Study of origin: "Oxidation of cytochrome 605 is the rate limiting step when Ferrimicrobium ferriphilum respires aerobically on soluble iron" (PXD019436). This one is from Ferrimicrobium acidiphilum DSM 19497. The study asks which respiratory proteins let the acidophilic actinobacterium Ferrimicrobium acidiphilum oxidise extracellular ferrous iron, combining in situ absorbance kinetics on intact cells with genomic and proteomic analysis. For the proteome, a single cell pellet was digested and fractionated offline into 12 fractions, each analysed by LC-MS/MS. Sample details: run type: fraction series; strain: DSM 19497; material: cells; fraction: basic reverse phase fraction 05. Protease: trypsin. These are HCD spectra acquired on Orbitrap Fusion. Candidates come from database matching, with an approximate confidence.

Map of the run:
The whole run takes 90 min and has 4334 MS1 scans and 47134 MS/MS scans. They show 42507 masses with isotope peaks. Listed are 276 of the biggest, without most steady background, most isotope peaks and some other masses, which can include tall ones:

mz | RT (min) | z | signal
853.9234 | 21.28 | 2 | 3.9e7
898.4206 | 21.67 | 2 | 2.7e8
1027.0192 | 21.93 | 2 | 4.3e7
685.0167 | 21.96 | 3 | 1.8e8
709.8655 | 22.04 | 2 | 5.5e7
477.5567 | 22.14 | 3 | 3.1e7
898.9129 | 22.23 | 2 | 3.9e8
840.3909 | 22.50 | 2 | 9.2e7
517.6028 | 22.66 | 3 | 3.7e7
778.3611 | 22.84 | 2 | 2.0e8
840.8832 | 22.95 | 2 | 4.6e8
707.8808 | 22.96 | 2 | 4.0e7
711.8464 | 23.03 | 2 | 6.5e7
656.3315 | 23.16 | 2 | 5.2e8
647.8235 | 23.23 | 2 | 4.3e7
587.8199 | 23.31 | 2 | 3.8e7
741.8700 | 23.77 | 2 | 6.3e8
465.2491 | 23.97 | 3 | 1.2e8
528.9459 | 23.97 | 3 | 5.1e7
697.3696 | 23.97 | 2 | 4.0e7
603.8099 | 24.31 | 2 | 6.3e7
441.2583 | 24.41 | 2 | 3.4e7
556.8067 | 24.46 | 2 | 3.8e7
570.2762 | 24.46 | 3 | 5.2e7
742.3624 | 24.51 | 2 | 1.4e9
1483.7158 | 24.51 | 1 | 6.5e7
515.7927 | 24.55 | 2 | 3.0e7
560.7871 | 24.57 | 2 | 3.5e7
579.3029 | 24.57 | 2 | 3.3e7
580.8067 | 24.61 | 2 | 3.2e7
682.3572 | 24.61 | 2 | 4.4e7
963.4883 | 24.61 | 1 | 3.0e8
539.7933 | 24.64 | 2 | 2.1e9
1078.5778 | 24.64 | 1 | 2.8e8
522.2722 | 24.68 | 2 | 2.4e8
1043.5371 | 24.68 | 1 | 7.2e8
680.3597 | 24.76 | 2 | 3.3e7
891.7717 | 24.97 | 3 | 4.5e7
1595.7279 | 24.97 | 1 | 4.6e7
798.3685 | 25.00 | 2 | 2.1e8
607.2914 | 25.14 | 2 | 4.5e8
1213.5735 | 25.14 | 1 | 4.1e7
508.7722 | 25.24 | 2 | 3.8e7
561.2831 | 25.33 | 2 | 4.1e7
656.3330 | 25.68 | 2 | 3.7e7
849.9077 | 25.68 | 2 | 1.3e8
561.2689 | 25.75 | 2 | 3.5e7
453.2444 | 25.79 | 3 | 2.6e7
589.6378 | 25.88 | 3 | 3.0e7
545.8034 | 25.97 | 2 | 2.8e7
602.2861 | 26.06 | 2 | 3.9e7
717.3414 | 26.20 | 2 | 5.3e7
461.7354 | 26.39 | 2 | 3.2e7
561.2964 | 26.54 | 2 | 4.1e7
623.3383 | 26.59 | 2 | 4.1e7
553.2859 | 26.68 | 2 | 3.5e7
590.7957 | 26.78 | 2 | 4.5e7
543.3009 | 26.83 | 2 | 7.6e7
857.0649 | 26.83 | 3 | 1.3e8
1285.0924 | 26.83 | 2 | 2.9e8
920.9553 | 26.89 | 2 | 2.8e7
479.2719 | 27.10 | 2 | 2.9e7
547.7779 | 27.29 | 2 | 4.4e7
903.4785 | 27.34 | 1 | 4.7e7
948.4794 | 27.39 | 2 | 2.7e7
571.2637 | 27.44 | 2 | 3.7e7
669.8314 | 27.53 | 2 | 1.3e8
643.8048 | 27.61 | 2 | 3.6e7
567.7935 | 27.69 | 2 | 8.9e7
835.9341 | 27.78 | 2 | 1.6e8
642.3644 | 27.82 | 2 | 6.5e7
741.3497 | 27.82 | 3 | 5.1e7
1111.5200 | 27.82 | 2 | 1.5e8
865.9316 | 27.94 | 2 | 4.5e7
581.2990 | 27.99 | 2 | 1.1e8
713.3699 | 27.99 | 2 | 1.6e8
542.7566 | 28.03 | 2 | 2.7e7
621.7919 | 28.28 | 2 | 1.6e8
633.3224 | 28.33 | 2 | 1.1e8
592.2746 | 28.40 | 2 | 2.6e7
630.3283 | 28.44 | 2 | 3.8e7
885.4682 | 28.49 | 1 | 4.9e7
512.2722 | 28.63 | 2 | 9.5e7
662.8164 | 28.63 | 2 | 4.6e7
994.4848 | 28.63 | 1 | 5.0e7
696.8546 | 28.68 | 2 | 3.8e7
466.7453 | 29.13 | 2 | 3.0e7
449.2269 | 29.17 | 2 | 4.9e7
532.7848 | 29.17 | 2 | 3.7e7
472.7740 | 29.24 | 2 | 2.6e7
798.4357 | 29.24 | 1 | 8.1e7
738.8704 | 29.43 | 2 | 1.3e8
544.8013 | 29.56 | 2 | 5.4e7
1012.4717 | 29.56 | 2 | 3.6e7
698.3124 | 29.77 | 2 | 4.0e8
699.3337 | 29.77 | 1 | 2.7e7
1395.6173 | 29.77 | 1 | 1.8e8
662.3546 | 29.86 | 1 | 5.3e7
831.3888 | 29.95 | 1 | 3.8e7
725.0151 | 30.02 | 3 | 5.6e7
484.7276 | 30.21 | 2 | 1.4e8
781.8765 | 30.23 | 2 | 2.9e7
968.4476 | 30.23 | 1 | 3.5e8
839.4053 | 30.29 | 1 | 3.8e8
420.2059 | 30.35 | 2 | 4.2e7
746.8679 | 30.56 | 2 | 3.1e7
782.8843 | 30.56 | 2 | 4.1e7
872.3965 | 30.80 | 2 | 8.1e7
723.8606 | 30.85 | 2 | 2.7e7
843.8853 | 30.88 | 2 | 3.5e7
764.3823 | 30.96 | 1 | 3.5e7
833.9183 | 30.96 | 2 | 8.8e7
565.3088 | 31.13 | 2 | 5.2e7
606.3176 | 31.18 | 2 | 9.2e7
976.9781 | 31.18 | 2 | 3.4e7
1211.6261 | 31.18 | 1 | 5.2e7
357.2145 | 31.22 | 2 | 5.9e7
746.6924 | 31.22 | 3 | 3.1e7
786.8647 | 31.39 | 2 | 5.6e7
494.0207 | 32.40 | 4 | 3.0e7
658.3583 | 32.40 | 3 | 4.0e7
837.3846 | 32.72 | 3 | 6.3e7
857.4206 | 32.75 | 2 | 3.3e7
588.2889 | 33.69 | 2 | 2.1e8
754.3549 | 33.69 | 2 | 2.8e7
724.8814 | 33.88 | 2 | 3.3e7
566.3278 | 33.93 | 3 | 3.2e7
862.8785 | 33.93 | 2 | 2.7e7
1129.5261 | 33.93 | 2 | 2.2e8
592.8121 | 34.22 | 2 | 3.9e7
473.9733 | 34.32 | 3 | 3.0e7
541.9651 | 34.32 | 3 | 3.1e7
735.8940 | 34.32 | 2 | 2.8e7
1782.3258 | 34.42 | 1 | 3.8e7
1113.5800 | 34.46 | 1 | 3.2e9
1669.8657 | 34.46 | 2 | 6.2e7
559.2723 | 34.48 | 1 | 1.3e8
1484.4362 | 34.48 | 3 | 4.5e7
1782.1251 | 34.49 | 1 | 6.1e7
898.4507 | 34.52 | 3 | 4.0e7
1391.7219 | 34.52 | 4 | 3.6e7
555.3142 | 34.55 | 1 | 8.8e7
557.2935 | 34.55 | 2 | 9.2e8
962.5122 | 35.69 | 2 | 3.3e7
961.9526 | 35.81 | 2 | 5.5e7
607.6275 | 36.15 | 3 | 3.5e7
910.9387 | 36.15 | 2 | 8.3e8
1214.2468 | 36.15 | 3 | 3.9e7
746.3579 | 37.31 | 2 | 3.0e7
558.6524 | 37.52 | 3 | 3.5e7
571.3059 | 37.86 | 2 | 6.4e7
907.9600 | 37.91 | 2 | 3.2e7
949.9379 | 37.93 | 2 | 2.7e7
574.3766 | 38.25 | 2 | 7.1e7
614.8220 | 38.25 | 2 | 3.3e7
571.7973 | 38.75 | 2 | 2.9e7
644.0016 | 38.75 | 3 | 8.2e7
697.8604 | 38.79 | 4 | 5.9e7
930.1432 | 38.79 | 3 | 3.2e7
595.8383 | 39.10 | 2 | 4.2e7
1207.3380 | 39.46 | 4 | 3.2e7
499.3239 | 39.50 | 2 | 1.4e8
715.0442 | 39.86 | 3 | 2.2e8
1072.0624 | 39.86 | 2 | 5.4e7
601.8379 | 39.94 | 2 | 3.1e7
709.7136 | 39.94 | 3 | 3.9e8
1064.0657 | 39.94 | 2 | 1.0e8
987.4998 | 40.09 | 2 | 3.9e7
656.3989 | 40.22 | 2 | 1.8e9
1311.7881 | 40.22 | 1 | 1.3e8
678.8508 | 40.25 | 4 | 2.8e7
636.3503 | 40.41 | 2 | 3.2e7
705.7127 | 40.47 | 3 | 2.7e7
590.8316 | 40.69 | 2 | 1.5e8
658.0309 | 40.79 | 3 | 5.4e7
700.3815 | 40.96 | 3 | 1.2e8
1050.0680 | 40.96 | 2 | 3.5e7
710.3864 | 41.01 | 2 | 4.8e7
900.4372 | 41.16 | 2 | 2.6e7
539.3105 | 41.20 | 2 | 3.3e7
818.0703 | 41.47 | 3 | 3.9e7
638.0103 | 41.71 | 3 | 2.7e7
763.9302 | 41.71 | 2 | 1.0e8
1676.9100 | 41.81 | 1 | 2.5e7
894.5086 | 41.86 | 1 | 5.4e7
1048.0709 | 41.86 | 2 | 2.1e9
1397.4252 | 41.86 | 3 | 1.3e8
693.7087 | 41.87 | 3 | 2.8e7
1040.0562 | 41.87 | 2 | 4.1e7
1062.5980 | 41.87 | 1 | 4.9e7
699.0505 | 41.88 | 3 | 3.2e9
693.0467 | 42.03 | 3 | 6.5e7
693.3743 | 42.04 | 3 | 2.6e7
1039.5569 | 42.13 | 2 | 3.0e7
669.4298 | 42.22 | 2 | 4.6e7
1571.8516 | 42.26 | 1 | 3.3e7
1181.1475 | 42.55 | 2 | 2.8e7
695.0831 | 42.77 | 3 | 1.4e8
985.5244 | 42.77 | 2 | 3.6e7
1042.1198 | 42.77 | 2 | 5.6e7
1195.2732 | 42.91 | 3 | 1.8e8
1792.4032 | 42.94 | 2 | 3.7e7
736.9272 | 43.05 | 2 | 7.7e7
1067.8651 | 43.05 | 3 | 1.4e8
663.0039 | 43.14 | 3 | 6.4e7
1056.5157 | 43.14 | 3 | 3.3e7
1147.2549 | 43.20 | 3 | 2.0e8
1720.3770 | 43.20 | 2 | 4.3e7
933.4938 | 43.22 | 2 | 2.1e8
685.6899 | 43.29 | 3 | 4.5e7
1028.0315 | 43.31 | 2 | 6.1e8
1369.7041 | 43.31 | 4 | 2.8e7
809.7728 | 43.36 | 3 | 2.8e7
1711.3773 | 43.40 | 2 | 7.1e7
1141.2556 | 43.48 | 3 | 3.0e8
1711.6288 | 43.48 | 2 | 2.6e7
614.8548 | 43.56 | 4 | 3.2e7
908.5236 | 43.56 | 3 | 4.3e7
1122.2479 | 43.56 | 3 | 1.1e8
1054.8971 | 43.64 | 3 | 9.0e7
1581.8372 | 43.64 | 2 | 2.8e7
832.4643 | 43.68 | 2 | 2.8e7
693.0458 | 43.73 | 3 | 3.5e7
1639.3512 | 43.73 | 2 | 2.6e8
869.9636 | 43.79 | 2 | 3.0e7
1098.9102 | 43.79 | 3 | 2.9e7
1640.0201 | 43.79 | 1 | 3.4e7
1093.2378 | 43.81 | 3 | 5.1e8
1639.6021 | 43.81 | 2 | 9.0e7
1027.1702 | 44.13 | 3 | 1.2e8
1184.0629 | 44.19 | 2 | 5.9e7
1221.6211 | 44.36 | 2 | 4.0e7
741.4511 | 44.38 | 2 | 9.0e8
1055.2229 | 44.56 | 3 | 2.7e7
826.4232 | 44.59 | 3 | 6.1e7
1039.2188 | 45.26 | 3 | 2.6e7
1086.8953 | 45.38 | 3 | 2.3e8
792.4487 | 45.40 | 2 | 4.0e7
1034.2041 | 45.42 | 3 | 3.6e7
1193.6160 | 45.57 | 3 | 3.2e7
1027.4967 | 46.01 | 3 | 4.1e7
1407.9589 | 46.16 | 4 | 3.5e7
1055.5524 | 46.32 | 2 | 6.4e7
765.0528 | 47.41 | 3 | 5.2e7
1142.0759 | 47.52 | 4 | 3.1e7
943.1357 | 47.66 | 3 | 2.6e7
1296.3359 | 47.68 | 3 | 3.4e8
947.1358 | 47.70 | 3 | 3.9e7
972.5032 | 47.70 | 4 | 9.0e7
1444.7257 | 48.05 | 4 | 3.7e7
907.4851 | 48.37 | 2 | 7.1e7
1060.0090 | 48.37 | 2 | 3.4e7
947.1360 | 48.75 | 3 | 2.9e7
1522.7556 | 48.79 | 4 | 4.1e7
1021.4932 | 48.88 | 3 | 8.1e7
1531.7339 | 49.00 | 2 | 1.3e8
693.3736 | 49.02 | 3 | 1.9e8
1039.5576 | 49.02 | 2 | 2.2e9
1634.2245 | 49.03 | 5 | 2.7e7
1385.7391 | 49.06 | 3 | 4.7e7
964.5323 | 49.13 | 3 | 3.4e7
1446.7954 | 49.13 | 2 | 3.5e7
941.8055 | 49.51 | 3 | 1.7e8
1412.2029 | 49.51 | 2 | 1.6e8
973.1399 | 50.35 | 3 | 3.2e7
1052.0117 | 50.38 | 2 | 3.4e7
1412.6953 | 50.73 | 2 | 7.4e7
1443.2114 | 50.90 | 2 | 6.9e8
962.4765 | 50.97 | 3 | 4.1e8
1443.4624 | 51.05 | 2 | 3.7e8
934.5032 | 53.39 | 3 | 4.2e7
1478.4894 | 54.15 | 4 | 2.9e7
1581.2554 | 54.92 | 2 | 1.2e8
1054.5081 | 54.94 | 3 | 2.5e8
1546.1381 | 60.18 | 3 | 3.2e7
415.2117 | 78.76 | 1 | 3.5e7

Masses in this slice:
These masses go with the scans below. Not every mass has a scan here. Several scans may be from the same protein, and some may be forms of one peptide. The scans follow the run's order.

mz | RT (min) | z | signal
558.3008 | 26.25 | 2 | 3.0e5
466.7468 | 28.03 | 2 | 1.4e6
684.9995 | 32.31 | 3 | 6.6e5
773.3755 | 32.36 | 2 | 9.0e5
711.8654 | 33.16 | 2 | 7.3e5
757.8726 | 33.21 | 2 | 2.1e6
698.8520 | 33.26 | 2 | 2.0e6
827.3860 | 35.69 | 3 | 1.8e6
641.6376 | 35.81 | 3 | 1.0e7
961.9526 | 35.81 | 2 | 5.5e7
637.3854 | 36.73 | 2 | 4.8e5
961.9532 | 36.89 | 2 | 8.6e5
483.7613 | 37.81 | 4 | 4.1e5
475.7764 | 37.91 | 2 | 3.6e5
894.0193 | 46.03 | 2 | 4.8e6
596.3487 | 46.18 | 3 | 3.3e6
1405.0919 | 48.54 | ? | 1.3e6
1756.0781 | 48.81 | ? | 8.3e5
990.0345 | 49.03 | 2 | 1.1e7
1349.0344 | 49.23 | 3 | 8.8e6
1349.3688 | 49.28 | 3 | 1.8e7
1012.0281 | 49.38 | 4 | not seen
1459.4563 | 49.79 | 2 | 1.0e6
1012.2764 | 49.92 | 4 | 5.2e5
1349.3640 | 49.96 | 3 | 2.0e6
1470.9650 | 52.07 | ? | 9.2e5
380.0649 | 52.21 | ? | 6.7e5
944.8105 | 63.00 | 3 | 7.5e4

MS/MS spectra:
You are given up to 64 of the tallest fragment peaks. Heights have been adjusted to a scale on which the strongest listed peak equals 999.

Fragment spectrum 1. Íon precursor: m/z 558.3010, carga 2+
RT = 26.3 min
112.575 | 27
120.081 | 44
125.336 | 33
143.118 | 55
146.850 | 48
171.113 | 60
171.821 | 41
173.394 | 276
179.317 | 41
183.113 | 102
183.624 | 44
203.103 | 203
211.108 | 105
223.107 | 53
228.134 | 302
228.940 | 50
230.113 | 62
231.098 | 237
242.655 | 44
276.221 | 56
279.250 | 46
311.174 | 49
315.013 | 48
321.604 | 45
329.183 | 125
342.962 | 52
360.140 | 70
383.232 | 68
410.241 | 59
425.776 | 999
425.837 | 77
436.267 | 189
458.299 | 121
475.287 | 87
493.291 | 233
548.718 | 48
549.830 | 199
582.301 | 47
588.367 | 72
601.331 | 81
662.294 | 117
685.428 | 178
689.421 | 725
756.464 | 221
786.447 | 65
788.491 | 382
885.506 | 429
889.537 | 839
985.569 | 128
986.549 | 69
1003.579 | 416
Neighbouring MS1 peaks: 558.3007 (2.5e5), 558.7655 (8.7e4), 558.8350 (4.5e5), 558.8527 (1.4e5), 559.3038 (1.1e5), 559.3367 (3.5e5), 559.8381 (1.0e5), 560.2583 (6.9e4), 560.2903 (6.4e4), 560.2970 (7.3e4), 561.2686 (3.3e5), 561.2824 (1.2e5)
Sequences that fit:
  TEEAGGLPTIK | likely
Fragment matches:
ion	m/z
a2	203.103
b2	231.098
b3	360.140
y4	458.299
y7	685.428
y8	756.464
y9	885.506

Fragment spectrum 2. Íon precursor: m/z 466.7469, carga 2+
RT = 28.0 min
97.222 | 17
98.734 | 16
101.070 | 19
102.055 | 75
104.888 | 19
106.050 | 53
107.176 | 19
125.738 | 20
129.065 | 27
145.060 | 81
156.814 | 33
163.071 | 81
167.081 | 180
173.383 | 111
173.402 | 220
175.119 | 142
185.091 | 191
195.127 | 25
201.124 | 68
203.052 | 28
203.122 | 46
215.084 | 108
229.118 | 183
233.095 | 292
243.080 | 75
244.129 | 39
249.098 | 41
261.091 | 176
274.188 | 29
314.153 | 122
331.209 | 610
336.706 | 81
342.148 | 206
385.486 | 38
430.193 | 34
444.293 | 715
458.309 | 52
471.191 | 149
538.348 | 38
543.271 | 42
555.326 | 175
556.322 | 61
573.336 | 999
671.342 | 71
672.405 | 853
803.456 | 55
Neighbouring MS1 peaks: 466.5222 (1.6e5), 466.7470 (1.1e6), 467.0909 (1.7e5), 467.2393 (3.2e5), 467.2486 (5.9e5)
Sequences that fit:
  EMVELGVR | near certain
Fragment matches:
ion	m/z
a1	102.055
y1	175.119
internal-VE-CO	201.124
internal-VE	229.118
a2	233.095
b2-H2O	243.080
b2	261.091
y2	274.188
y3	331.209
y6 2+	336.706
b3-H2O	342.148
y4	444.293
b4-H2O	471.191
y5-H2O	555.326
y5	573.336
y6	672.405

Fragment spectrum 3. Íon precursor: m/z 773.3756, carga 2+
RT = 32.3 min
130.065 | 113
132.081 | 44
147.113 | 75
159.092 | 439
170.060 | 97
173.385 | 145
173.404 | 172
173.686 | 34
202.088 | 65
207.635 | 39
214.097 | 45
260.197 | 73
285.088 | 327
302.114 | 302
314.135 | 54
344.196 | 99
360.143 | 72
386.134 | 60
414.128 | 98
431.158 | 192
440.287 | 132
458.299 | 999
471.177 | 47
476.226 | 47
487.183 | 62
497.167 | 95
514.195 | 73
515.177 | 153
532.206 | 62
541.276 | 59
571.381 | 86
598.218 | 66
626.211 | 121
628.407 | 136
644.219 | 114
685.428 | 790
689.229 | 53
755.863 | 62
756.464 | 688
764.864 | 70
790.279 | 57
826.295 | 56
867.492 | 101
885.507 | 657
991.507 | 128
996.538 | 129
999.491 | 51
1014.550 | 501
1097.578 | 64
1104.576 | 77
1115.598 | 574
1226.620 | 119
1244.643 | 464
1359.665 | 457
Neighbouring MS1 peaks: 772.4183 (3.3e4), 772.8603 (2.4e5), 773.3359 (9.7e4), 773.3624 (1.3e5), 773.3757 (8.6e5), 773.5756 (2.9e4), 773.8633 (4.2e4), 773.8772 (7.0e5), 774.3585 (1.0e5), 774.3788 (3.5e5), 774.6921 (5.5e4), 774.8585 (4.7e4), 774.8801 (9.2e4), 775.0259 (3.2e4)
Sequences that fit:
  WDETEEAGGLPTIK | near certain
Fragment matches:
ion	m/z
y1	147.113
immonium W	159.092
y2	260.197
b2	302.114
internal-ETE	360.143
b3	431.158
y4-H2O	440.287
y4	458.299
b4-H2O	514.195
b4	532.206
y5	571.381
y6	628.407
y7	685.428
y8	756.464
p-NH3 2+	764.864
y9-H2O	867.492
y9	885.507
y10-H2O	996.538
y10	1014.550
y11-H2O	1097.578
y11	1115.598
y12-H2O	1226.620
y12	1244.643
y13	1359.665

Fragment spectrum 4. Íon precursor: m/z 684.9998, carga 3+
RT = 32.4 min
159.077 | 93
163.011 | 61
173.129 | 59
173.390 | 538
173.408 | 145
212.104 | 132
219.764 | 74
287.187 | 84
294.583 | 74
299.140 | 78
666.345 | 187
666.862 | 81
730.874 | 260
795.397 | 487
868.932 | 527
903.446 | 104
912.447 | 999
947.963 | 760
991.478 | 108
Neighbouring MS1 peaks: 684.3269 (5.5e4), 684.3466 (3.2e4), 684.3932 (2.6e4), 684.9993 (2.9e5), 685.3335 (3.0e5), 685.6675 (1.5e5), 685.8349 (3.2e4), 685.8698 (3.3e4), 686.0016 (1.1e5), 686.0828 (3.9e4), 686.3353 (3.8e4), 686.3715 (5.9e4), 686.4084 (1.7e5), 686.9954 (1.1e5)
Sequences that fit:
  ASASFEELRDESQTVIDR | very likely
Fragment matches:
ion	m/z
b2	159.077
b3-H2O	212.104
b4-H2O	299.140
y12 2+	730.874
y13 2+	795.397
y14 2+	868.932
y15-H2O 2+	903.446
y15 2+	912.447
y16 2+	947.963
b9	991.478

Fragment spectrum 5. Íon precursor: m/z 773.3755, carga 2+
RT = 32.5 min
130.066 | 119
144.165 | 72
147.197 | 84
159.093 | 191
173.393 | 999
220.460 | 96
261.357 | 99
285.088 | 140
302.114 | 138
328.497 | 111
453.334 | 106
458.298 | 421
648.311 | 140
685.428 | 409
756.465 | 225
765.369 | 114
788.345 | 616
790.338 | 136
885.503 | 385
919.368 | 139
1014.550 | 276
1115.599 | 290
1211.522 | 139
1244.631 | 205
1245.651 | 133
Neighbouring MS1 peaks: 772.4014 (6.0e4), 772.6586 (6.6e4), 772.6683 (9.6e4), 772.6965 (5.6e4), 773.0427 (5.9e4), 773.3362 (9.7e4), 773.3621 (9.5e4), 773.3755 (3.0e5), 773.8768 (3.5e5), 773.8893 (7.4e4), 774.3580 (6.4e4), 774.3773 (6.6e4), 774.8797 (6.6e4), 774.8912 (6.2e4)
The same precursor as scan 3 and at about the same time. The peaks in common include that scan's b2, y4, y7, y8, y9, y10, y11 and y12.
Sequences that fit:
  WDETEEAGGLPTIK | near certain
Fragment matches:
ion	m/z
immonium W	159.093
b2	302.114
y4	458.298
y7	685.428
y8	756.465
y9	885.503
y10	1014.550
y11	1115.599
y12	1244.631

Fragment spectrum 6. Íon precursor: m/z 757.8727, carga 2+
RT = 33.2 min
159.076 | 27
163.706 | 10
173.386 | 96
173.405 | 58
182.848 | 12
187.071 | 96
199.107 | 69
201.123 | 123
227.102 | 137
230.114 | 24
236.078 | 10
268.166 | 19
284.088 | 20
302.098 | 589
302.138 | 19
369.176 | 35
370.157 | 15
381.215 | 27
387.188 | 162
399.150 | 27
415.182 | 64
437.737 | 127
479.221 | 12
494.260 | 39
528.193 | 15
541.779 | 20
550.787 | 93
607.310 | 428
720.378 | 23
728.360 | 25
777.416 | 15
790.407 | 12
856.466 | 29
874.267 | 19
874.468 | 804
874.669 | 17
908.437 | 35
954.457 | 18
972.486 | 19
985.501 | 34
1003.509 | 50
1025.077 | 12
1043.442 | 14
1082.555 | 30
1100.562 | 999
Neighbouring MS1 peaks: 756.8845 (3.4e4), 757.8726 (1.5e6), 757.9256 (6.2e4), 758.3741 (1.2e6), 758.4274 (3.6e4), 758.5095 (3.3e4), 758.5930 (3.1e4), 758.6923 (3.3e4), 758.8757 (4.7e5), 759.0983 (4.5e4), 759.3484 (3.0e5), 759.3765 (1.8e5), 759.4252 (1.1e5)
Sequences that fit:
  GEN[Deamidated]IPEPGIPESFK | near certain
Fragment matches:
ion	m/z
a2	159.076
b2	187.071
internal-PE-CO	199.107
internal-PE	227.102
internal-PGI	268.166
b3-H2O	284.088
b3	302.098
y3	381.215
a4	387.188
b4	415.182
y8 2+	437.737
internal-PEPGI	494.260
y10-H2O 2+	541.779
y10 2+	550.787
y5	607.310
y7	777.416
y8	874.468
b9	908.437
y9-H2O	985.501
y9	1003.509
y10-H2O	1082.555
y10	1100.562

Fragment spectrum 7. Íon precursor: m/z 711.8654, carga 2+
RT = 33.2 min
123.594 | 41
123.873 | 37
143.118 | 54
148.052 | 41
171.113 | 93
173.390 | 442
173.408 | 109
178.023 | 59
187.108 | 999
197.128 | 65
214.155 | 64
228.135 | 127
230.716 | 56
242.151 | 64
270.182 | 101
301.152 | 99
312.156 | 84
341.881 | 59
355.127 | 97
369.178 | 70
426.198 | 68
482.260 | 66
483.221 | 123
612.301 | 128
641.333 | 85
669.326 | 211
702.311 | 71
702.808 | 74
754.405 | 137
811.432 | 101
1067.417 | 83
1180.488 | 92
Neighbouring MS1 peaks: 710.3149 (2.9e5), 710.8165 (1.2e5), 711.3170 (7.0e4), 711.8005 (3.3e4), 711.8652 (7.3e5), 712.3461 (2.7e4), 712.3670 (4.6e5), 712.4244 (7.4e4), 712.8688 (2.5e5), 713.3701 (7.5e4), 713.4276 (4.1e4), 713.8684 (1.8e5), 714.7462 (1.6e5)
Sequences that fit:
  GLVQQDLGPVDNPA | near certain
Fragment matches:
ion	m/z
a2	143.118
b2	171.113
y2	187.108
internal-PV	197.128
internal-VQ	228.135
b3	270.182
y3	301.152
internal-PVD	312.156
internal-GPVD	369.178
internal-PVDN	426.198
y6	612.301
b6	641.333
y7	669.326
b7	754.405
b8	811.432

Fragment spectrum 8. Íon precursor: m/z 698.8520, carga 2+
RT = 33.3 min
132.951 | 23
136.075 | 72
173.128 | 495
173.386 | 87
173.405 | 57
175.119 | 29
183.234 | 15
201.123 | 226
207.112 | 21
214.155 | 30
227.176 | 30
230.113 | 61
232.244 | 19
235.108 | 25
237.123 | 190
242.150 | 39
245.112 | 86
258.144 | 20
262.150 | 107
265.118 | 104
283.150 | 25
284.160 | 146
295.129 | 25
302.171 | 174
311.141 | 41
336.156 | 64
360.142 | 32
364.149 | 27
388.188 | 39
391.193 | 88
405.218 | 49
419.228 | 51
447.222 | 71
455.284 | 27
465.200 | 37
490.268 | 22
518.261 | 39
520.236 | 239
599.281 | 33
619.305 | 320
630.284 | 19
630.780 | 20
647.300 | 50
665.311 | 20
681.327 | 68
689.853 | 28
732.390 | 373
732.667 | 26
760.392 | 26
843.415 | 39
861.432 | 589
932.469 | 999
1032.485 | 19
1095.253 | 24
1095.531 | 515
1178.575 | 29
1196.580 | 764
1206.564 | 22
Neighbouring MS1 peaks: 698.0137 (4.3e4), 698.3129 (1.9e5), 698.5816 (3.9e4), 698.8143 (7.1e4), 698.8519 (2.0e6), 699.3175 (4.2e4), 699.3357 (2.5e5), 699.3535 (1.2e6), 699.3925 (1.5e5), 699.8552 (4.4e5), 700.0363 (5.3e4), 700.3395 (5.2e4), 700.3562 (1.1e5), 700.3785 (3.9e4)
Sequences that fit:
  SITYAELVEESR | near certain
Fragment matches:
ion	m/z
immonium Y	136.075
a2	173.128
y1	175.119
b2	201.123
internal-YA-CO	207.112
internal-YA	235.108
internal-TY-CO	237.123
y2	262.150
internal-TY	265.118
b3-H2O	284.160
b3	302.171
internal-TYA	336.156
internal-YAE	364.149
y3	391.193
b4-H2O	447.222
internal-TYAE	465.200
b5-H2O	518.261
y4	520.236
y5	619.305
b6-H2O	647.300
b6	665.311
p-H2O 2+	689.853
y6	732.390
b7-H2O	760.392
y7-H2O	843.415
y7	861.432
y8	932.469
y9	1095.531
y10-H2O	1178.575
y10	1196.580

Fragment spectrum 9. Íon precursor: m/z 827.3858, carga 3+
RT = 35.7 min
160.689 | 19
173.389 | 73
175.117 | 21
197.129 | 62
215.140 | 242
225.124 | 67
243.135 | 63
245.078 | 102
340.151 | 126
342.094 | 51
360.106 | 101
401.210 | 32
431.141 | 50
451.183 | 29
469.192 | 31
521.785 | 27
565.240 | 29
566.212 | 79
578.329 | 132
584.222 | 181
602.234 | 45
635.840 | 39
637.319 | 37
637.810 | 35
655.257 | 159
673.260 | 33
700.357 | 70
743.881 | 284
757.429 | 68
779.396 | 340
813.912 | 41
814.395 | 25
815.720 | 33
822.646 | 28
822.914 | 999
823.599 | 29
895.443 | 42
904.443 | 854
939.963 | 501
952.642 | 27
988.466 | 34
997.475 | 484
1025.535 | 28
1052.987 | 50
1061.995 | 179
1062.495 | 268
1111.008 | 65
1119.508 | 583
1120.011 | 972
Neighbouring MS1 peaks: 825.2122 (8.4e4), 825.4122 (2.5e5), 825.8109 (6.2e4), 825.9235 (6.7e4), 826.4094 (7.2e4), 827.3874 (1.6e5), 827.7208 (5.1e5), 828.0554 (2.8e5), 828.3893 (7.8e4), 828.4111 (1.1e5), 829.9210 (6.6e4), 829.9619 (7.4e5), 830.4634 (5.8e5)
Sequences that fit:
  ELDEDAYSASEDLGIN[Deamidated]LSRPER | very likely
Fragment matches:
ion	m/z
y1	175.117
a2	215.140
b2-H2O	225.124
b2	243.135
internal-DE	245.078
b3-H2O	340.151
internal-DED-H2O	342.094
internal-DED	360.106
y3	401.210
internal-DEDA	431.141
b4-H2O	469.192
y9 2+	521.785
y10 2+	578.329
b5-H2O	584.222
b5	602.234
y11 2+	635.840
b6-H2O	655.257
b6	673.260
y12 2+	700.357
y13 2+	743.881
y6	757.429
y14 2+	779.396
y15-H2O 2+	813.912
y15-NH3 2+	814.395
y15 2+	822.914
y16-H2O 2+	895.443
y16 2+	904.443
y17 2+	939.963
y18-H2O 2+	988.466
y18 2+	997.475
y9-NH3	1025.535
y19-H2O 2+	1052.987
y19 2+	1061.995
y19 2+ 13C	1062.495
y20-NH3 2+	1111.008
y20 2+	1119.508
y20 2+ 13C	1120.011

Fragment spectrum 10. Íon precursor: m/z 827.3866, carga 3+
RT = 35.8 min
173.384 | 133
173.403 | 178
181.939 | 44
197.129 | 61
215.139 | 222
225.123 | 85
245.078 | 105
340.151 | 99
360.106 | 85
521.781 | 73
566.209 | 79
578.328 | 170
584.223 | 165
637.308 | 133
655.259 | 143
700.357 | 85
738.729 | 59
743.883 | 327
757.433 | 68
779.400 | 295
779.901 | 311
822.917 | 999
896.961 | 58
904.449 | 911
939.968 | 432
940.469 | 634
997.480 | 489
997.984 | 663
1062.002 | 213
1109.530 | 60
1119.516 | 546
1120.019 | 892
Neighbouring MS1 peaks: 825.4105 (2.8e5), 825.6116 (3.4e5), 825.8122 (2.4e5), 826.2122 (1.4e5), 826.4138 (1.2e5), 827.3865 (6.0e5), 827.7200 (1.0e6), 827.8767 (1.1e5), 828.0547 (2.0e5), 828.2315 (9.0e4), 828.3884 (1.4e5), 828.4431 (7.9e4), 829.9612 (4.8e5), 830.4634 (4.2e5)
Same precursor as scan 9 and at about the same time. Recurring here: that scan's y13 2+, y14 2+, y15 2+, y16 2+, y17 2+, y18 2+, y19 2+ and y20 2+.
Sequences that fit:
  ELDEDAYSASEDLGIN[Deamidated]LSRPER | very likely
Fragment matches:
ion	m/z
a2	215.139
b2-H2O	225.123
internal-DE	245.078
b3-H2O	340.151
internal-DED	360.106
y10 2+	578.328
b5-H2O	584.223
b6-H2O	655.259
y13 2+	743.883
y6	757.433
y14 2+	779.400
y14 2+ 13C	779.901
y15 2+	822.917
y16 2+	904.449
y17 2+	939.968
y17 2+ 13C	940.469
y18 2+	997.480
y18 2+ 13C	997.984
y19 2+	1062.002
y20 2+	1119.516
y20 2+ 13C	1120.019

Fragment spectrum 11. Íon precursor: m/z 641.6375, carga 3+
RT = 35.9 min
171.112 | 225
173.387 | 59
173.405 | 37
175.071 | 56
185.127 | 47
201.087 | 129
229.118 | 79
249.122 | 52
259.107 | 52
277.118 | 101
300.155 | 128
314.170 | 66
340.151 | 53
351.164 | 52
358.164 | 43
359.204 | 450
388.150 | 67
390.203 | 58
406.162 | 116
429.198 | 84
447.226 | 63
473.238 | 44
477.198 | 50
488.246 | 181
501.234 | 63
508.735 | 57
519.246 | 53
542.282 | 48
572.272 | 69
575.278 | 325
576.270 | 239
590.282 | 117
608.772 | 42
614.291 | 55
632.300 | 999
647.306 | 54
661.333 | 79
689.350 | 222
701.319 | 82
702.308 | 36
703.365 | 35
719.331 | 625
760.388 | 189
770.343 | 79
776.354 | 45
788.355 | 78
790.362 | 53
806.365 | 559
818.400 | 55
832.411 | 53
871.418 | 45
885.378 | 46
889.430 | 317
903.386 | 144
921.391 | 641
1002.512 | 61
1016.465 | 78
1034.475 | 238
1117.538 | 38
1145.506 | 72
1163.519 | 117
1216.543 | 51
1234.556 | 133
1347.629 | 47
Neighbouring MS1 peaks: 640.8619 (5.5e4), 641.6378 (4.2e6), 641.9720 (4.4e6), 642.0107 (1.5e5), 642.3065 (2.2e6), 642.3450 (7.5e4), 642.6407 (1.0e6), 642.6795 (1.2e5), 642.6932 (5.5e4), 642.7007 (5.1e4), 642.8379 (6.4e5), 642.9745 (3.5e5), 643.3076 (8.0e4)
Sequences that fit:
  AVEFEIAELDSSGSEPSR | near certain
Fragment matches:
ion	m/z
b2	171.112
internal-SS	175.071
internal-IA	185.127
internal-AE	201.087
internal-VE	229.118
internal-EF-CO	249.122
internal-EF-H2O	259.107
internal-EF	277.118
b3	300.155
internal-EIA	314.170
internal-ELD-H2O	340.151
y7-H2O 2+	351.164
internal-ELD	358.164
y3	359.204
internal-EFE-H2O	388.150
internal-FEI	390.203
internal-EFE	406.162
internal-AELD	429.198
b4	447.226
y4	488.246
y10-H2O 2+	508.735
internal-EFEI	519.246
y5	575.278
b5	576.270
y12-H2O 2+	608.772
y6-H2O	614.291
y6	632.300
b6	689.350
y7-H2O	701.319
y7-NH3	702.308
y7	719.331
b7	760.388
y8-H2O	788.355
y8	806.365
b8-H2O	871.418
b8	889.430
y9-H2O	903.386
y9	921.391
b9	1002.512
y10-H2O	1016.465
y10	1034.475
b10	1117.538
y11-H2O	1145.506
y11	1163.519
y12-H2O	1216.543
y12	1234.556
y13	1347.629

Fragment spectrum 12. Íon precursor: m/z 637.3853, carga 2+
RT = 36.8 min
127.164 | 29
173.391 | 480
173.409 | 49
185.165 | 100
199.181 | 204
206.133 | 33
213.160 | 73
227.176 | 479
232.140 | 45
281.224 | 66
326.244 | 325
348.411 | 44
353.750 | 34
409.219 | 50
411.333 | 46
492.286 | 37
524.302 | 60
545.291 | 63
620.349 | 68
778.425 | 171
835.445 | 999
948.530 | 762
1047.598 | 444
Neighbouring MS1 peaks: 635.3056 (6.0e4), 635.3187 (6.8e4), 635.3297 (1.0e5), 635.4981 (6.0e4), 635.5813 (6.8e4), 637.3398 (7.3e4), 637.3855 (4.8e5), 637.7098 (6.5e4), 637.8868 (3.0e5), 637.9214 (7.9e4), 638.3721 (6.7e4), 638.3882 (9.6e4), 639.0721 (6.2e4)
Sequences that fit:
  ILVIGGTQFIGR | near certain
Fragment matches:
ion	m/z
internal-LV-CO	185.165
a2	199.181
internal-LV	213.160
b2	227.176
y2	232.140
b3	326.244
y8-H2O 2+	409.219
y10 2+	524.302
y5	620.349
y7	778.425
y8	835.445
y9	948.530
y10	1047.598

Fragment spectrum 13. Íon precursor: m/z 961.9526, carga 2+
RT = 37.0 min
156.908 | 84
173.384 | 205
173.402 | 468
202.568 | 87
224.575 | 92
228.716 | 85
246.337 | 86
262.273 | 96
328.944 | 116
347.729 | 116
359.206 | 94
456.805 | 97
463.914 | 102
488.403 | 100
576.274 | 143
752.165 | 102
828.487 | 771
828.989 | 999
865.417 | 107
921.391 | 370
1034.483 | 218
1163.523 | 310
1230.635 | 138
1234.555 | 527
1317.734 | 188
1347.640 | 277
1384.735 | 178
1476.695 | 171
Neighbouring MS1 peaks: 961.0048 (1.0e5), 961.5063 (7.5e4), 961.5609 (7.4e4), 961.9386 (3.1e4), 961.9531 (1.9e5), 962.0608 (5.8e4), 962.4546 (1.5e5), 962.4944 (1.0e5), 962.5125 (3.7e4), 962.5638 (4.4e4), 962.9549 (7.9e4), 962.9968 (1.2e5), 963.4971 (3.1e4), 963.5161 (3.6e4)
Same neutral mass as scan 11, in a different charge state. Recurring here: scan 11's b5, y3, y9, y10, y11, y12 and y13.
Sequences that fit:
  AVEFEIAELDSSGSEPSR | very likely
Fragment matches:
ion	m/z
y3	359.206
b5	576.274
y9	921.391
y10	1034.483
y11	1163.523
y12	1234.555
y13	1347.640
y14	1476.695

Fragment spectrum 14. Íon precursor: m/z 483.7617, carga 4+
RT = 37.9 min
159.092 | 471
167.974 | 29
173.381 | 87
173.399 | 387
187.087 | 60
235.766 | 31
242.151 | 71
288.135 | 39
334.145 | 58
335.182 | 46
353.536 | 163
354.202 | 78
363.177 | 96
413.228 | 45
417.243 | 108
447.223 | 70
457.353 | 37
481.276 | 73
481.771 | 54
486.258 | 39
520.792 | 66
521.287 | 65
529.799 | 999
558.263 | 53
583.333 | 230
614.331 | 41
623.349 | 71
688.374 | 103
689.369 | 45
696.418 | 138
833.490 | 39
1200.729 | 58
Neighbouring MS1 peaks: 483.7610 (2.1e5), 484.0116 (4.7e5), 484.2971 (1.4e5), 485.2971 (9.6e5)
Sequences that fit:
  LQLGEFWPGAHLGLTHR | near certain
Fragment matches:
ion	m/z
immonium W	159.092
b2	242.151
y10 3+	353.536
internal-PGAH	363.177
y3	413.228
y7 2+	417.243
internal-LGEF	447.223
y9 2+	481.276
y10-H2O 2+	520.792
y10-NH3 2+	521.287
y10 2+	529.799
y5	583.333
y11-NH3 2+	614.331
b6	688.374
y6	696.418
y7	833.490

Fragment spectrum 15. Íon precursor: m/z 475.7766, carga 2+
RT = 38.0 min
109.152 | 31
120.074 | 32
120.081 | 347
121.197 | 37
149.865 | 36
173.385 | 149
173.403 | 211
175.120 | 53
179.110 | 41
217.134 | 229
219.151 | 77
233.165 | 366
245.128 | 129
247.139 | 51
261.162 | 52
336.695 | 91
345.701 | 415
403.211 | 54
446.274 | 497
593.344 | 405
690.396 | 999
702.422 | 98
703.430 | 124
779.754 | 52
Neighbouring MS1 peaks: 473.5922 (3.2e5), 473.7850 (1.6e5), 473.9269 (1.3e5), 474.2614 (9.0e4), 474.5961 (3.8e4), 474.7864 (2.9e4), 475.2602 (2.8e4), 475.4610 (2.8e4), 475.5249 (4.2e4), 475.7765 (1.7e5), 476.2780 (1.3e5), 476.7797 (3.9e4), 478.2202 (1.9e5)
Sequences that fit:
  FLPFTIGR | near certain
Fragment matches:
ion	m/z
immonium F	120.081
y1	175.120
internal-PF-CO	217.134
a2	233.165
internal-PF	245.128
b2	261.162
y6-H2O 2+	336.695
y6 2+	345.701
y4	446.274
y5	593.344
y6	690.396

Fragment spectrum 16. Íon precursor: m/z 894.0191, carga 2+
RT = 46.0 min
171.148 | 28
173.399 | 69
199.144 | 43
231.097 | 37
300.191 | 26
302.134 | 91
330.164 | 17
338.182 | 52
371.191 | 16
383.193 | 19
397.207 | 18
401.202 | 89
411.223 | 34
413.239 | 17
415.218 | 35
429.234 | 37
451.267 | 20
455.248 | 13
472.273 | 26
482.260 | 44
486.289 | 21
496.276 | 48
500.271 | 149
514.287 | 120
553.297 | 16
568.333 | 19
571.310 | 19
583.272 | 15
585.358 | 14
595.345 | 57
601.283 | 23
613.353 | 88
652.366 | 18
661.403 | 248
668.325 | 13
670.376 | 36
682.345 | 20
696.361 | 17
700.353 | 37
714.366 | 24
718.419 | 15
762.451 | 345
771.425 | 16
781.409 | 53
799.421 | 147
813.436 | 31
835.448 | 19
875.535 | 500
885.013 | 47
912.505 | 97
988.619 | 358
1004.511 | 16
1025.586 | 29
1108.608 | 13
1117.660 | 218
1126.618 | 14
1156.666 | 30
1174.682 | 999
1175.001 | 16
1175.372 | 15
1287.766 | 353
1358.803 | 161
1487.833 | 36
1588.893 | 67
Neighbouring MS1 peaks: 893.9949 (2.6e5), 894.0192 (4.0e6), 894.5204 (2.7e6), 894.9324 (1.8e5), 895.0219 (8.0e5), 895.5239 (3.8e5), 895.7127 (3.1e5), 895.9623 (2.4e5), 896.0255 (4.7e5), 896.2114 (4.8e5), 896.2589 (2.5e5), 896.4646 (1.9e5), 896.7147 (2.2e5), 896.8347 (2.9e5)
Sequences that fit:
  VVTEALGEIITPLIYR | near certain
Fragment matches:
ion	m/z
a2	171.148
b2	199.144
internal-TE	231.097
b3	300.191
internal-TEA	302.134
internal-VTE	330.164
y2	338.182
internal-EALG	371.191
internal-VTEA	401.202
b4-H2O	411.223
internal-LGEI	413.239
internal-TEAL	415.218
b4	429.234
y3	451.267
a5	472.273
b5-H2O	482.260
b5	500.271
a6	585.358
b6-H2O	595.345
b6	613.353
b7-H2O	652.366
y5	661.403
b7	670.376
y6	762.451
a8	771.425
b8-H2O	781.409
b8	799.421
y7	875.535
p-H2O 2+	885.013
b9	912.505
y8	988.619
b10	1025.586
y9	1117.660
y10-H2O	1156.666
y10	1174.682
y11	1287.766
y12	1358.803
y13	1487.833
y14	1588.893

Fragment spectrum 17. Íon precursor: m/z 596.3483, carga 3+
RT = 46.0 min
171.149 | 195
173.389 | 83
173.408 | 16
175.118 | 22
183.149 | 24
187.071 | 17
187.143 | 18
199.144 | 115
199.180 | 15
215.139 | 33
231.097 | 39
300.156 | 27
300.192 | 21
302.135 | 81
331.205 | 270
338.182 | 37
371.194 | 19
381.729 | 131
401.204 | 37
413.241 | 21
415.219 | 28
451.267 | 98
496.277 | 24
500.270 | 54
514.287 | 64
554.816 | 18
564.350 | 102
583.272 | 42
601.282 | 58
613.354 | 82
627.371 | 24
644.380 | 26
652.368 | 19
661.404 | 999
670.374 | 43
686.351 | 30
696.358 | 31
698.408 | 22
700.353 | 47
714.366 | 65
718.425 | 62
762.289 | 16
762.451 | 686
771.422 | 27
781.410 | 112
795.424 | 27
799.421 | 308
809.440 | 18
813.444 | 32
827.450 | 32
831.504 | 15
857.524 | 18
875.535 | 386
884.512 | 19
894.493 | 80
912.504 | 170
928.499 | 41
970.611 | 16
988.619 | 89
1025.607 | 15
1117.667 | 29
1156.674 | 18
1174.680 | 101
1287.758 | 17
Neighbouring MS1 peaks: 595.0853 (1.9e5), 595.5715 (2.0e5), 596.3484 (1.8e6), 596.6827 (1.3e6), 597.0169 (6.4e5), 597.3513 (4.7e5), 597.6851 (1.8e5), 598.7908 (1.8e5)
Same neutral mass as scan 16, in a different charge state and at about the same time. The peaks in common include scan 16's y3, y5, y6, y7, y8, y9, y10 and y11.
Sequences that fit:
  VVTEALGEIITPLIYR | near certain
Fragment matches:
ion	m/z
a2	171.149
y1	175.118
internal-GE	187.071
internal-IT-CO	187.143
b2	199.144
internal-IT	215.139
internal-TE	231.097
internal-LGE	300.156
b3	300.192
internal-TEA	302.135
y5 2+	331.205
y2	338.182
internal-EALG	371.194
y6 2+	381.729
internal-VTEA	401.204
internal-LGEI	413.241
internal-TEAL	415.219
y3	451.267
b5	500.270
y4	564.350
b6	613.354
b7-H2O	652.368
y5	661.404
b7	670.374
y6	762.451
a8	771.422
b8-H2O	781.410
b8	799.421
y7-H2O	857.524
y7	875.535
a9	884.512
b9-H2O	894.493
b9	912.504
y8-H2O	970.611
y8	988.619
y9	1117.667
y10-H2O	1156.674
y10	1174.680
y11	1287.758

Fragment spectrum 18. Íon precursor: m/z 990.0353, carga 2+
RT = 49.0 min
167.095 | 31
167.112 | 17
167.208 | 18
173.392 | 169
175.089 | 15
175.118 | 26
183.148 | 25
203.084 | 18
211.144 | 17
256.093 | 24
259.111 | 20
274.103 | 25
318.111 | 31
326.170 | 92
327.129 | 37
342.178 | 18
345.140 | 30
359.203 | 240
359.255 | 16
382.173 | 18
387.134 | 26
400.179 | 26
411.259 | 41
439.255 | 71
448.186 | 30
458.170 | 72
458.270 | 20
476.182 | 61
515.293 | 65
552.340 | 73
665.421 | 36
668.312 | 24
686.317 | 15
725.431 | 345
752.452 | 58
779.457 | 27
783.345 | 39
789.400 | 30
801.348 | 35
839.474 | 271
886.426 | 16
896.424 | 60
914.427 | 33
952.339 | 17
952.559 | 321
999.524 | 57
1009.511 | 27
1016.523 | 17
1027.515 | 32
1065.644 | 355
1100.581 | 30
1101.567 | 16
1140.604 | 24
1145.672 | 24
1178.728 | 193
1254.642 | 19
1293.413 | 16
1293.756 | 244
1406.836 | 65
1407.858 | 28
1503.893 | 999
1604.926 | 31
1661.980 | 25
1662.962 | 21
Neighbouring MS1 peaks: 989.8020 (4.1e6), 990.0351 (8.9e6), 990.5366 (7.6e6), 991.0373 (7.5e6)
Sequences that fit:
  MADGTPLDIILNPLGVPSR | near certain
Fragment matches:
ion	m/z
a2	175.089
y1	175.118
internal-PL-CO	183.148
b2	203.084
internal-PL	211.144
internal-DGT-H2O	256.093
internal-DGT	274.103
b3	318.111
internal-PLD	326.170
y3-NH3	342.178
internal-ADGT	345.140
y3	359.203
internal-PLDI	439.255
a5	448.186
b5-H2O	458.170
y4	458.270
b5	476.182
y5	515.293
internal-PLDII	552.340
internal-PLDIIL	665.421
b7-H2O	668.312
b7	686.317
y7	725.431
y14 2+	752.452
b8-H2O	783.345
b8	801.348
y8	839.474
b9-H2O	896.424
b9	914.427
y9	952.559
a10	999.524
b10-H2O	1009.511
b10	1027.515
y10	1065.644
b11	1140.604
y11	1178.728
b12	1254.642
y12	1293.756
y13	1406.836
y14	1503.893
y15	1604.926
y16	1661.980

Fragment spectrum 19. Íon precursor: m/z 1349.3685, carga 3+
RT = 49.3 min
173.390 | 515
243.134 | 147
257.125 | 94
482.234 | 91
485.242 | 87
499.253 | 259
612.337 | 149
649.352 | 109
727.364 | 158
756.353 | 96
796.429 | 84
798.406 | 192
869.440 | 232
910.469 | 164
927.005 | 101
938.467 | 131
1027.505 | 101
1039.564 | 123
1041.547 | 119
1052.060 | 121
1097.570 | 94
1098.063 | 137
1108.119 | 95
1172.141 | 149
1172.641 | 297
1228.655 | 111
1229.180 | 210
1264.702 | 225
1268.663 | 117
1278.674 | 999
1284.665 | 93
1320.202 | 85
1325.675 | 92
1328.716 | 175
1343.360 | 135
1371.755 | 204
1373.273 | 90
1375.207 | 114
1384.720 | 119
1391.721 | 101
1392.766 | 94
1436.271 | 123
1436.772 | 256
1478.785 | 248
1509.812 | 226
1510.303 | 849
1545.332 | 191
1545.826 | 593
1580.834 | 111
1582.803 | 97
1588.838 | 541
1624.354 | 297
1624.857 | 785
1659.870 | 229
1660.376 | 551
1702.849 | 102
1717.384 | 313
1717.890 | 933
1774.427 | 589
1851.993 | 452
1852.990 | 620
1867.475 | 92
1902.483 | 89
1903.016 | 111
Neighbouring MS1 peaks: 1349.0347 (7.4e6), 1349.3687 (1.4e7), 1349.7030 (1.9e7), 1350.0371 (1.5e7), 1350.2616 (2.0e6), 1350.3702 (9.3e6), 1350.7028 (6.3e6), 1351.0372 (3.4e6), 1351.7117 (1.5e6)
Sequences that fit:
  LEAGQLDAASAFESQAIQ[Deamidated]LHLPYISLPASINFGSSSLAK | likely
Fragment matches:
ion	m/z
b2	243.134
internal-AGQ	257.125
b5-NH3	482.234
b5	499.253
b6	612.337
y7	649.352
b7	727.364
y8	796.429
b8	798.406
b9	869.440
y9	910.469
b10-H2O	938.467
b11	1027.505
b21 2+	1098.063
y21 2+	1108.119
y22 2+	1172.641
y23 2+	1229.180
y24 2+	1264.702
y37 3+	1268.663
y13	1278.674
b24 2+	1284.665
y25-NH3 2+	1320.202
y25 2+	1328.716
p-H2O 3+	1343.360
b26 2+	1384.720
y27 2+	1436.772
y15	1478.785
y28 2+	1510.303
y29 2+	1545.826
y30-NH3 2+	1580.834
y31 2+	1624.857
y32 2+	1660.376
b17	1702.849
y33 2+	1717.890
y34 2+	1774.427
y18	1851.993
y18 13C	1852.990
y37 2+	1902.483

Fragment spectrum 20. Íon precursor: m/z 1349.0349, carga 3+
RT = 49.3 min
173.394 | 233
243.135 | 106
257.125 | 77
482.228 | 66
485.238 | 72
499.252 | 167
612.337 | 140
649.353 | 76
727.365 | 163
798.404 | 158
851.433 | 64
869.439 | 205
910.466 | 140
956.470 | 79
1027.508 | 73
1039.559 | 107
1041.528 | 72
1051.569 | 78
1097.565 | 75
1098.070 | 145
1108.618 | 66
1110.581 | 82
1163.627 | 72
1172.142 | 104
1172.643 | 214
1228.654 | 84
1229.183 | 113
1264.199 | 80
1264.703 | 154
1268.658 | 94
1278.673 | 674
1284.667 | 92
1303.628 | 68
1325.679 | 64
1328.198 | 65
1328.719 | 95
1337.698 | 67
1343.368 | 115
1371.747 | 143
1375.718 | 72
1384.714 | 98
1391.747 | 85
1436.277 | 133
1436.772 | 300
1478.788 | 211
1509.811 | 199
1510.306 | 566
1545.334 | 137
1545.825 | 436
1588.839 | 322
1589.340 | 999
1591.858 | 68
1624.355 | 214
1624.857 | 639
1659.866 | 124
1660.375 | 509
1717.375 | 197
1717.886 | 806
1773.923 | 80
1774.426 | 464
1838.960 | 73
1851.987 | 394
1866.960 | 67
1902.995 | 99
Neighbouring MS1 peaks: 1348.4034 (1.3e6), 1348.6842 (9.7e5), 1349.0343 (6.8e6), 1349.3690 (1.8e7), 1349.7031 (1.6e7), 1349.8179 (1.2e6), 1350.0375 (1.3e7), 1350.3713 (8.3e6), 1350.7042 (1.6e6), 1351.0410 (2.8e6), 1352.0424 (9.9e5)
Sequences that fit:
  LEAGQLDAASAFESQAIQLHLPYISLPASINFGSSSLAK | near certain
Fragment matches:
ion	m/z
b2	243.135
internal-AGQ	257.125
b5-NH3	482.228
b5	499.252
b6	612.337
y7	649.353
b7	727.365
b8	798.404
b9-H2O	851.433
b9	869.439
y9	910.466
b10	956.470
b11	1027.508
y20 2+	1051.569
b21 2+	1097.565
b21 2+ 13C	1098.070
y11	1110.581
y22 2+	1172.142
y22 2+ 13C	1172.643
y24 2+	1264.199
y24 2+ 13C	1264.703
y13	1278.673
b13	1303.628
p-NH3 3+	1343.368
y26 2+	1371.747
b26-NH3 2+	1375.718
y14	1391.747
y27 2+	1436.277
y27 2+ 13C	1436.772
y15	1478.788
y28 2+	1509.811
y28 2+ 13C	1510.306
y29 2+	1545.334
y29 2+ 13C	1545.825
y30 2+	1588.839
y30 2+ 13C	1589.340
y31 2+	1624.355
y31 2+ 13C	1624.857
y32 2+	1659.866
y33 2+	1717.375
y34 2+	1773.923
y18	1851.987

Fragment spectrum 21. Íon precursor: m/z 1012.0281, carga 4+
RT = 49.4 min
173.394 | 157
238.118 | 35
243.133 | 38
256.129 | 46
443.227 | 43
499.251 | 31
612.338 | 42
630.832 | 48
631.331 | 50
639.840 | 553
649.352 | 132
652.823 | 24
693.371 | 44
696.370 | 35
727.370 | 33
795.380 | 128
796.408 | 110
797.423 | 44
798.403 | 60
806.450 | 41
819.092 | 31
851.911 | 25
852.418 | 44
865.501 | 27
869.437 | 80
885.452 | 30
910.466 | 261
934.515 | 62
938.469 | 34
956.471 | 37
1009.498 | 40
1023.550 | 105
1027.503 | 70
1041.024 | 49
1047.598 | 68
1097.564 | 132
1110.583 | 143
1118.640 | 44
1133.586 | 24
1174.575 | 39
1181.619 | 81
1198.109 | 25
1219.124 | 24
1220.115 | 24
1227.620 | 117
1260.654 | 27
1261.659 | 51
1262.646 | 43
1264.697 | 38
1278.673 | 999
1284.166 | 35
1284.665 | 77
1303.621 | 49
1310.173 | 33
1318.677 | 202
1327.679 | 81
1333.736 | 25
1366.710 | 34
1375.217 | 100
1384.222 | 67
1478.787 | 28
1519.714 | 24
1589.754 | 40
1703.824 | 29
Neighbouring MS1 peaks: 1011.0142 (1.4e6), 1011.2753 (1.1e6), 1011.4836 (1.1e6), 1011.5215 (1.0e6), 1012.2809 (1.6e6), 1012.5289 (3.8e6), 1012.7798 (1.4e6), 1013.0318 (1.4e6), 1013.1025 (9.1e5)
The same neutral mass as scan 20, at another charge and at about the same time. Shared peaks include that scan's b11, b13, b21 2+, y7, y9, y11, y13 and y15.
Sequences that fit:
  LEAGQLDAASAFESQAIQLHLPYISLPASINFGSSSLAK | near certain
Fragment matches:
ion	m/z
internal-PAS-H2O	238.118
b2	243.133
internal-PAS	256.129
b5	499.251
b6	612.338
y13-H2O 2+	630.832
y13-H2O 2+ 13C	631.331
y13 2+	639.840
y7	649.352
b7	727.370
b8	798.403
b9-NH3	852.418
b9	869.437
y9	910.466
b10-H2O	938.469
b10	956.471
b11-H2O	1009.498
y10	1023.550
b11	1027.503
b20 2+	1041.024
b21 2+	1097.564
y11	1110.583
b12	1174.575
y12	1181.619
b23 2+	1227.620
y13-H2O	1260.654
y13	1278.673
b24 2+	1284.166
b24 2+ 13C	1284.665
b13	1303.621
b25-H2O 2+	1318.677
b25 2+	1327.679
b26-H2O 2+	1375.217
b26 2+	1384.222
y15	1478.787
b16	1589.754

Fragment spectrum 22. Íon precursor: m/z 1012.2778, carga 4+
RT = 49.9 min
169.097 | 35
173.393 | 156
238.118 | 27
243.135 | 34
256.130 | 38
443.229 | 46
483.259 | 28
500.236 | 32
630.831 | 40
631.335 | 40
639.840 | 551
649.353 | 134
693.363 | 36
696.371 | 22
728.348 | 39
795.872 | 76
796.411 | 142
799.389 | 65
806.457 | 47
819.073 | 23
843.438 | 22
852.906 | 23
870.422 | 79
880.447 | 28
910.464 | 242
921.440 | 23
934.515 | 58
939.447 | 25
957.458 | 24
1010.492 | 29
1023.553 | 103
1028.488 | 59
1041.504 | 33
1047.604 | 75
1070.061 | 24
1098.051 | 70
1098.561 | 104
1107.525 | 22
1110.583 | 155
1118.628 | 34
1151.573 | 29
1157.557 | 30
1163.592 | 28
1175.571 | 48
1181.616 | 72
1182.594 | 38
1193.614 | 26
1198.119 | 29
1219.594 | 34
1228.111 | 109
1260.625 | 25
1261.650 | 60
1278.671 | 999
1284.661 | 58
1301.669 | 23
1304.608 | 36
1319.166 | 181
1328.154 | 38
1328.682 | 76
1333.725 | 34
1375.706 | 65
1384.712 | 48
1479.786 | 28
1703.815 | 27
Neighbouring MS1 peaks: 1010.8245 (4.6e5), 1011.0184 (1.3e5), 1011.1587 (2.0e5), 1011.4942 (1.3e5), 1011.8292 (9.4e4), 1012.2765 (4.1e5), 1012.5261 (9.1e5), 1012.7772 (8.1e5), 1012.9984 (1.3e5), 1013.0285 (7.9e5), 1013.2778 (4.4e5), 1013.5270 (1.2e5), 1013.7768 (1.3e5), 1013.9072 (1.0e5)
Relative to scan 21, this peptide measures about 1.00 Da heavier. Shared peaks include scan 21's b2, y7, y9, y10, y11, y12, y13 and y13 2+. Shifted by that mass: that scan's b8 to 799.389, b9 to 870.422, b10 to 957.458, b11 to 1028.488, b12 to 1175.571.
Sequences that fit:
  LEAGQ[Deamidated]LDAASAFESQAIQLHLPYISLPASINFGSSSLAK | very likely
Fragment matches:
ion	m/z
internal-PA	169.097
internal-PAS-H2O	238.118
b2	243.135
internal-PAS	256.130
internal-PASIN	483.259
b5	500.236
y13-H2O 2+	630.831
y7-H2O	631.335
y13 2+	639.840
y7	649.353
y14 2+	696.371
b7	728.348
y8	796.411
b8	799.389
b9	870.422
y9	910.464
b10-H2O	939.447
b10	957.458
b11-H2O	1010.492
y10	1023.553
b11	1028.488
b20 2+	1041.504
b21 2+	1098.051
b21 2+ 13C	1098.561
y11	1110.583
b12-H2O	1157.557
y12-H2O	1163.592
b12	1175.571
y12	1181.616
b23-NH3 2+	1219.594
b23 2+	1228.111
y13-NH3	1261.650
y13	1278.671
b24 2+	1284.661
b13	1304.608
b25-H2O 2+	1319.166
b25 2+	1328.154
b26-H2O 2+	1375.706
b26 2+	1384.712
b17	1703.815

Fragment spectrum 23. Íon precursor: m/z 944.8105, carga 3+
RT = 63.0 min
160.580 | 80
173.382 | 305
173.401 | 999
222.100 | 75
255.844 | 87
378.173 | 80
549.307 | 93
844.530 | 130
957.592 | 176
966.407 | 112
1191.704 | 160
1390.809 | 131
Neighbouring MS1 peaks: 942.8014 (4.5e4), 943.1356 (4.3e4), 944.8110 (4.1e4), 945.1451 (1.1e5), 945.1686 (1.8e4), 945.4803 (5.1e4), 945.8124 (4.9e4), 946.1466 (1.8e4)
Sequences that fit:
  FGEM[Oxidation]EVWALEAYGAAYALQELLTIK | toss-up
Fragment matches:
ion	m/z
y7	844.530
y8	957.592
b8	966.407
y10	1191.704
y13	1390.809

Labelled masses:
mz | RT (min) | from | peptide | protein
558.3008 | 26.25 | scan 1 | TEEAGGLPTIK (uncertain) | rpoB, if the peptide is right
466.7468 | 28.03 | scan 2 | EMVELGVR | Molybdate ABC transporter periplasmic substrate-binding protein (A0A0D8FQA8)
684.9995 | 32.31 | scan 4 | ASASFEELRDESQTVIDR | Uncharacterized protein (A0A0D8FS95)
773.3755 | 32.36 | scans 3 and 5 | WDETEEAGGLPTIK | rpoB
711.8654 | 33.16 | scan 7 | GLVQQDLGPVDNPA | Molybdate ABC transporter periplasmic substrate-binding protein (A0A0D8FQA8)
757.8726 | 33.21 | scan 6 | GEN[Deamidated]IPEPGIPESFK | rpoB
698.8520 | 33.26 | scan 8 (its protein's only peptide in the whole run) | SITYAELVEESR | lcfB2 (rests on one peptide)
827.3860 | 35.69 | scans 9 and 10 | ELDEDAYSASEDLGIN[Deamidated]LSRPER | rpoB
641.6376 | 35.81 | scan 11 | AVEFEIAELDSSGSEPSR | Uncharacterized protein (A0A0D8FS95)
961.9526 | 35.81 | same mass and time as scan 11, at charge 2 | AVEFEIAELDSSGSEPSR | Uncharacterized protein (A0A0D8FS95)
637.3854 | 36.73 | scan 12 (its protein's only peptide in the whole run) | ILVIGGTQFIGR | NAD dependent epimerase/dehydratase family protein (A0A0D8FSM1) (rests on one peptide)
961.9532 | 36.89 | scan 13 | AVEFEIAELDSSGSEPSR | Uncharacterized protein (A0A0D8FS95)
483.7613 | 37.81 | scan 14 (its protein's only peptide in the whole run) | LQLGEFWPGAHLGLTHR | nreC2 (rests on one peptide)
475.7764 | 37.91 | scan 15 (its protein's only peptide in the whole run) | FLPFTIGR | ABC-2 family transporter protein (A0A0D8FXF6) (rests on one peptide)
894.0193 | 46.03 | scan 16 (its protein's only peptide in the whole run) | VVTEALGEIITPLIYR | Haloacid dehalogenase-like hydrolase (A0A0D8FUL7) (rests on one peptide)
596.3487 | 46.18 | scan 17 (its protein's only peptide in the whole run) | VVTEALGEIITPLIYR | Haloacid dehalogenase-like hydrolase (A0A0D8FUL7) (rests on one peptide)
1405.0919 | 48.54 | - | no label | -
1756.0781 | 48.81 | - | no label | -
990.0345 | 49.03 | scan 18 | MADGTPLDIILNPLGVPSR | rpoB
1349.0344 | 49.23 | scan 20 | LEAGQLDAASAFESQAIQLHLPYISLPASINFGSSSLAK | Molybdate ABC transporter periplasmic substrate-binding protein (A0A0D8FQA8)
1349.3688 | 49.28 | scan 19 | LEAGQLDAASAFESQAIQ[Deamidated]LHLPYISLPASINFGSSSLAK (uncertain) | Molybdate ABC transporter periplasmic substrate-binding protein (A0A0D8FQA8), if the peptide is right
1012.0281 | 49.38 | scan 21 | LEAGQLDAASAFESQAIQLHLPYISLPASINFGSSSLAK | Molybdate ABC transporter periplasmic substrate-binding protein (A0A0D8FQA8)
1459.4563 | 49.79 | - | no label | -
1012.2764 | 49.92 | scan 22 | LEAGQ[Deamidated]LDAASAFESQAIQLHLPYISLPASINFGSSSLAK | Molybdate ABC transporter periplasmic substrate-binding protein (A0A0D8FQA8)
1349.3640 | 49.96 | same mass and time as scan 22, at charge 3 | LEAGQ[Deamidated]LDAASAFESQAIQLHLPYISLPASINFGSSSLAK | Molybdate ABC transporter periplasmic substrate-binding protein (A0A0D8FQA8)
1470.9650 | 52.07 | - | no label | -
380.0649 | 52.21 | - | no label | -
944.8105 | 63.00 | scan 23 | FGEM[Oxidation]EVWALEAYGAAYALQELLTIK (uncertain) | rpoB, if the peptide is right

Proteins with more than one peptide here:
- Scans 2, 7, 20, 21 and 22: 3 peptides of Molybdate ABC transporter periplasmic substrate-binding protein (FEAC_29540, A0A0D8FQA8). These scans cover residues 156-163, 170-183 and 195-233 of its 309 residues. Scan 19 may belong here too.
- Scans 3, 5, 6, 9, 10 and 18: 4 peptides of DNA-directed RNA polymerase subunit beta (rpoB, A0A0D8FWV3). These scans cover residues 898-916, 971-984, 1108-1121 and 1148-1169 of its 1183 residues. Scans 1 and 23 may belong here too.
- Scans 4, 11 and 13: 2 peptides of Uncharacterized protein (FEAC_21220, A0A0D8FS95). These scans cover residues 19-36 and 67-84 of its 84 residues.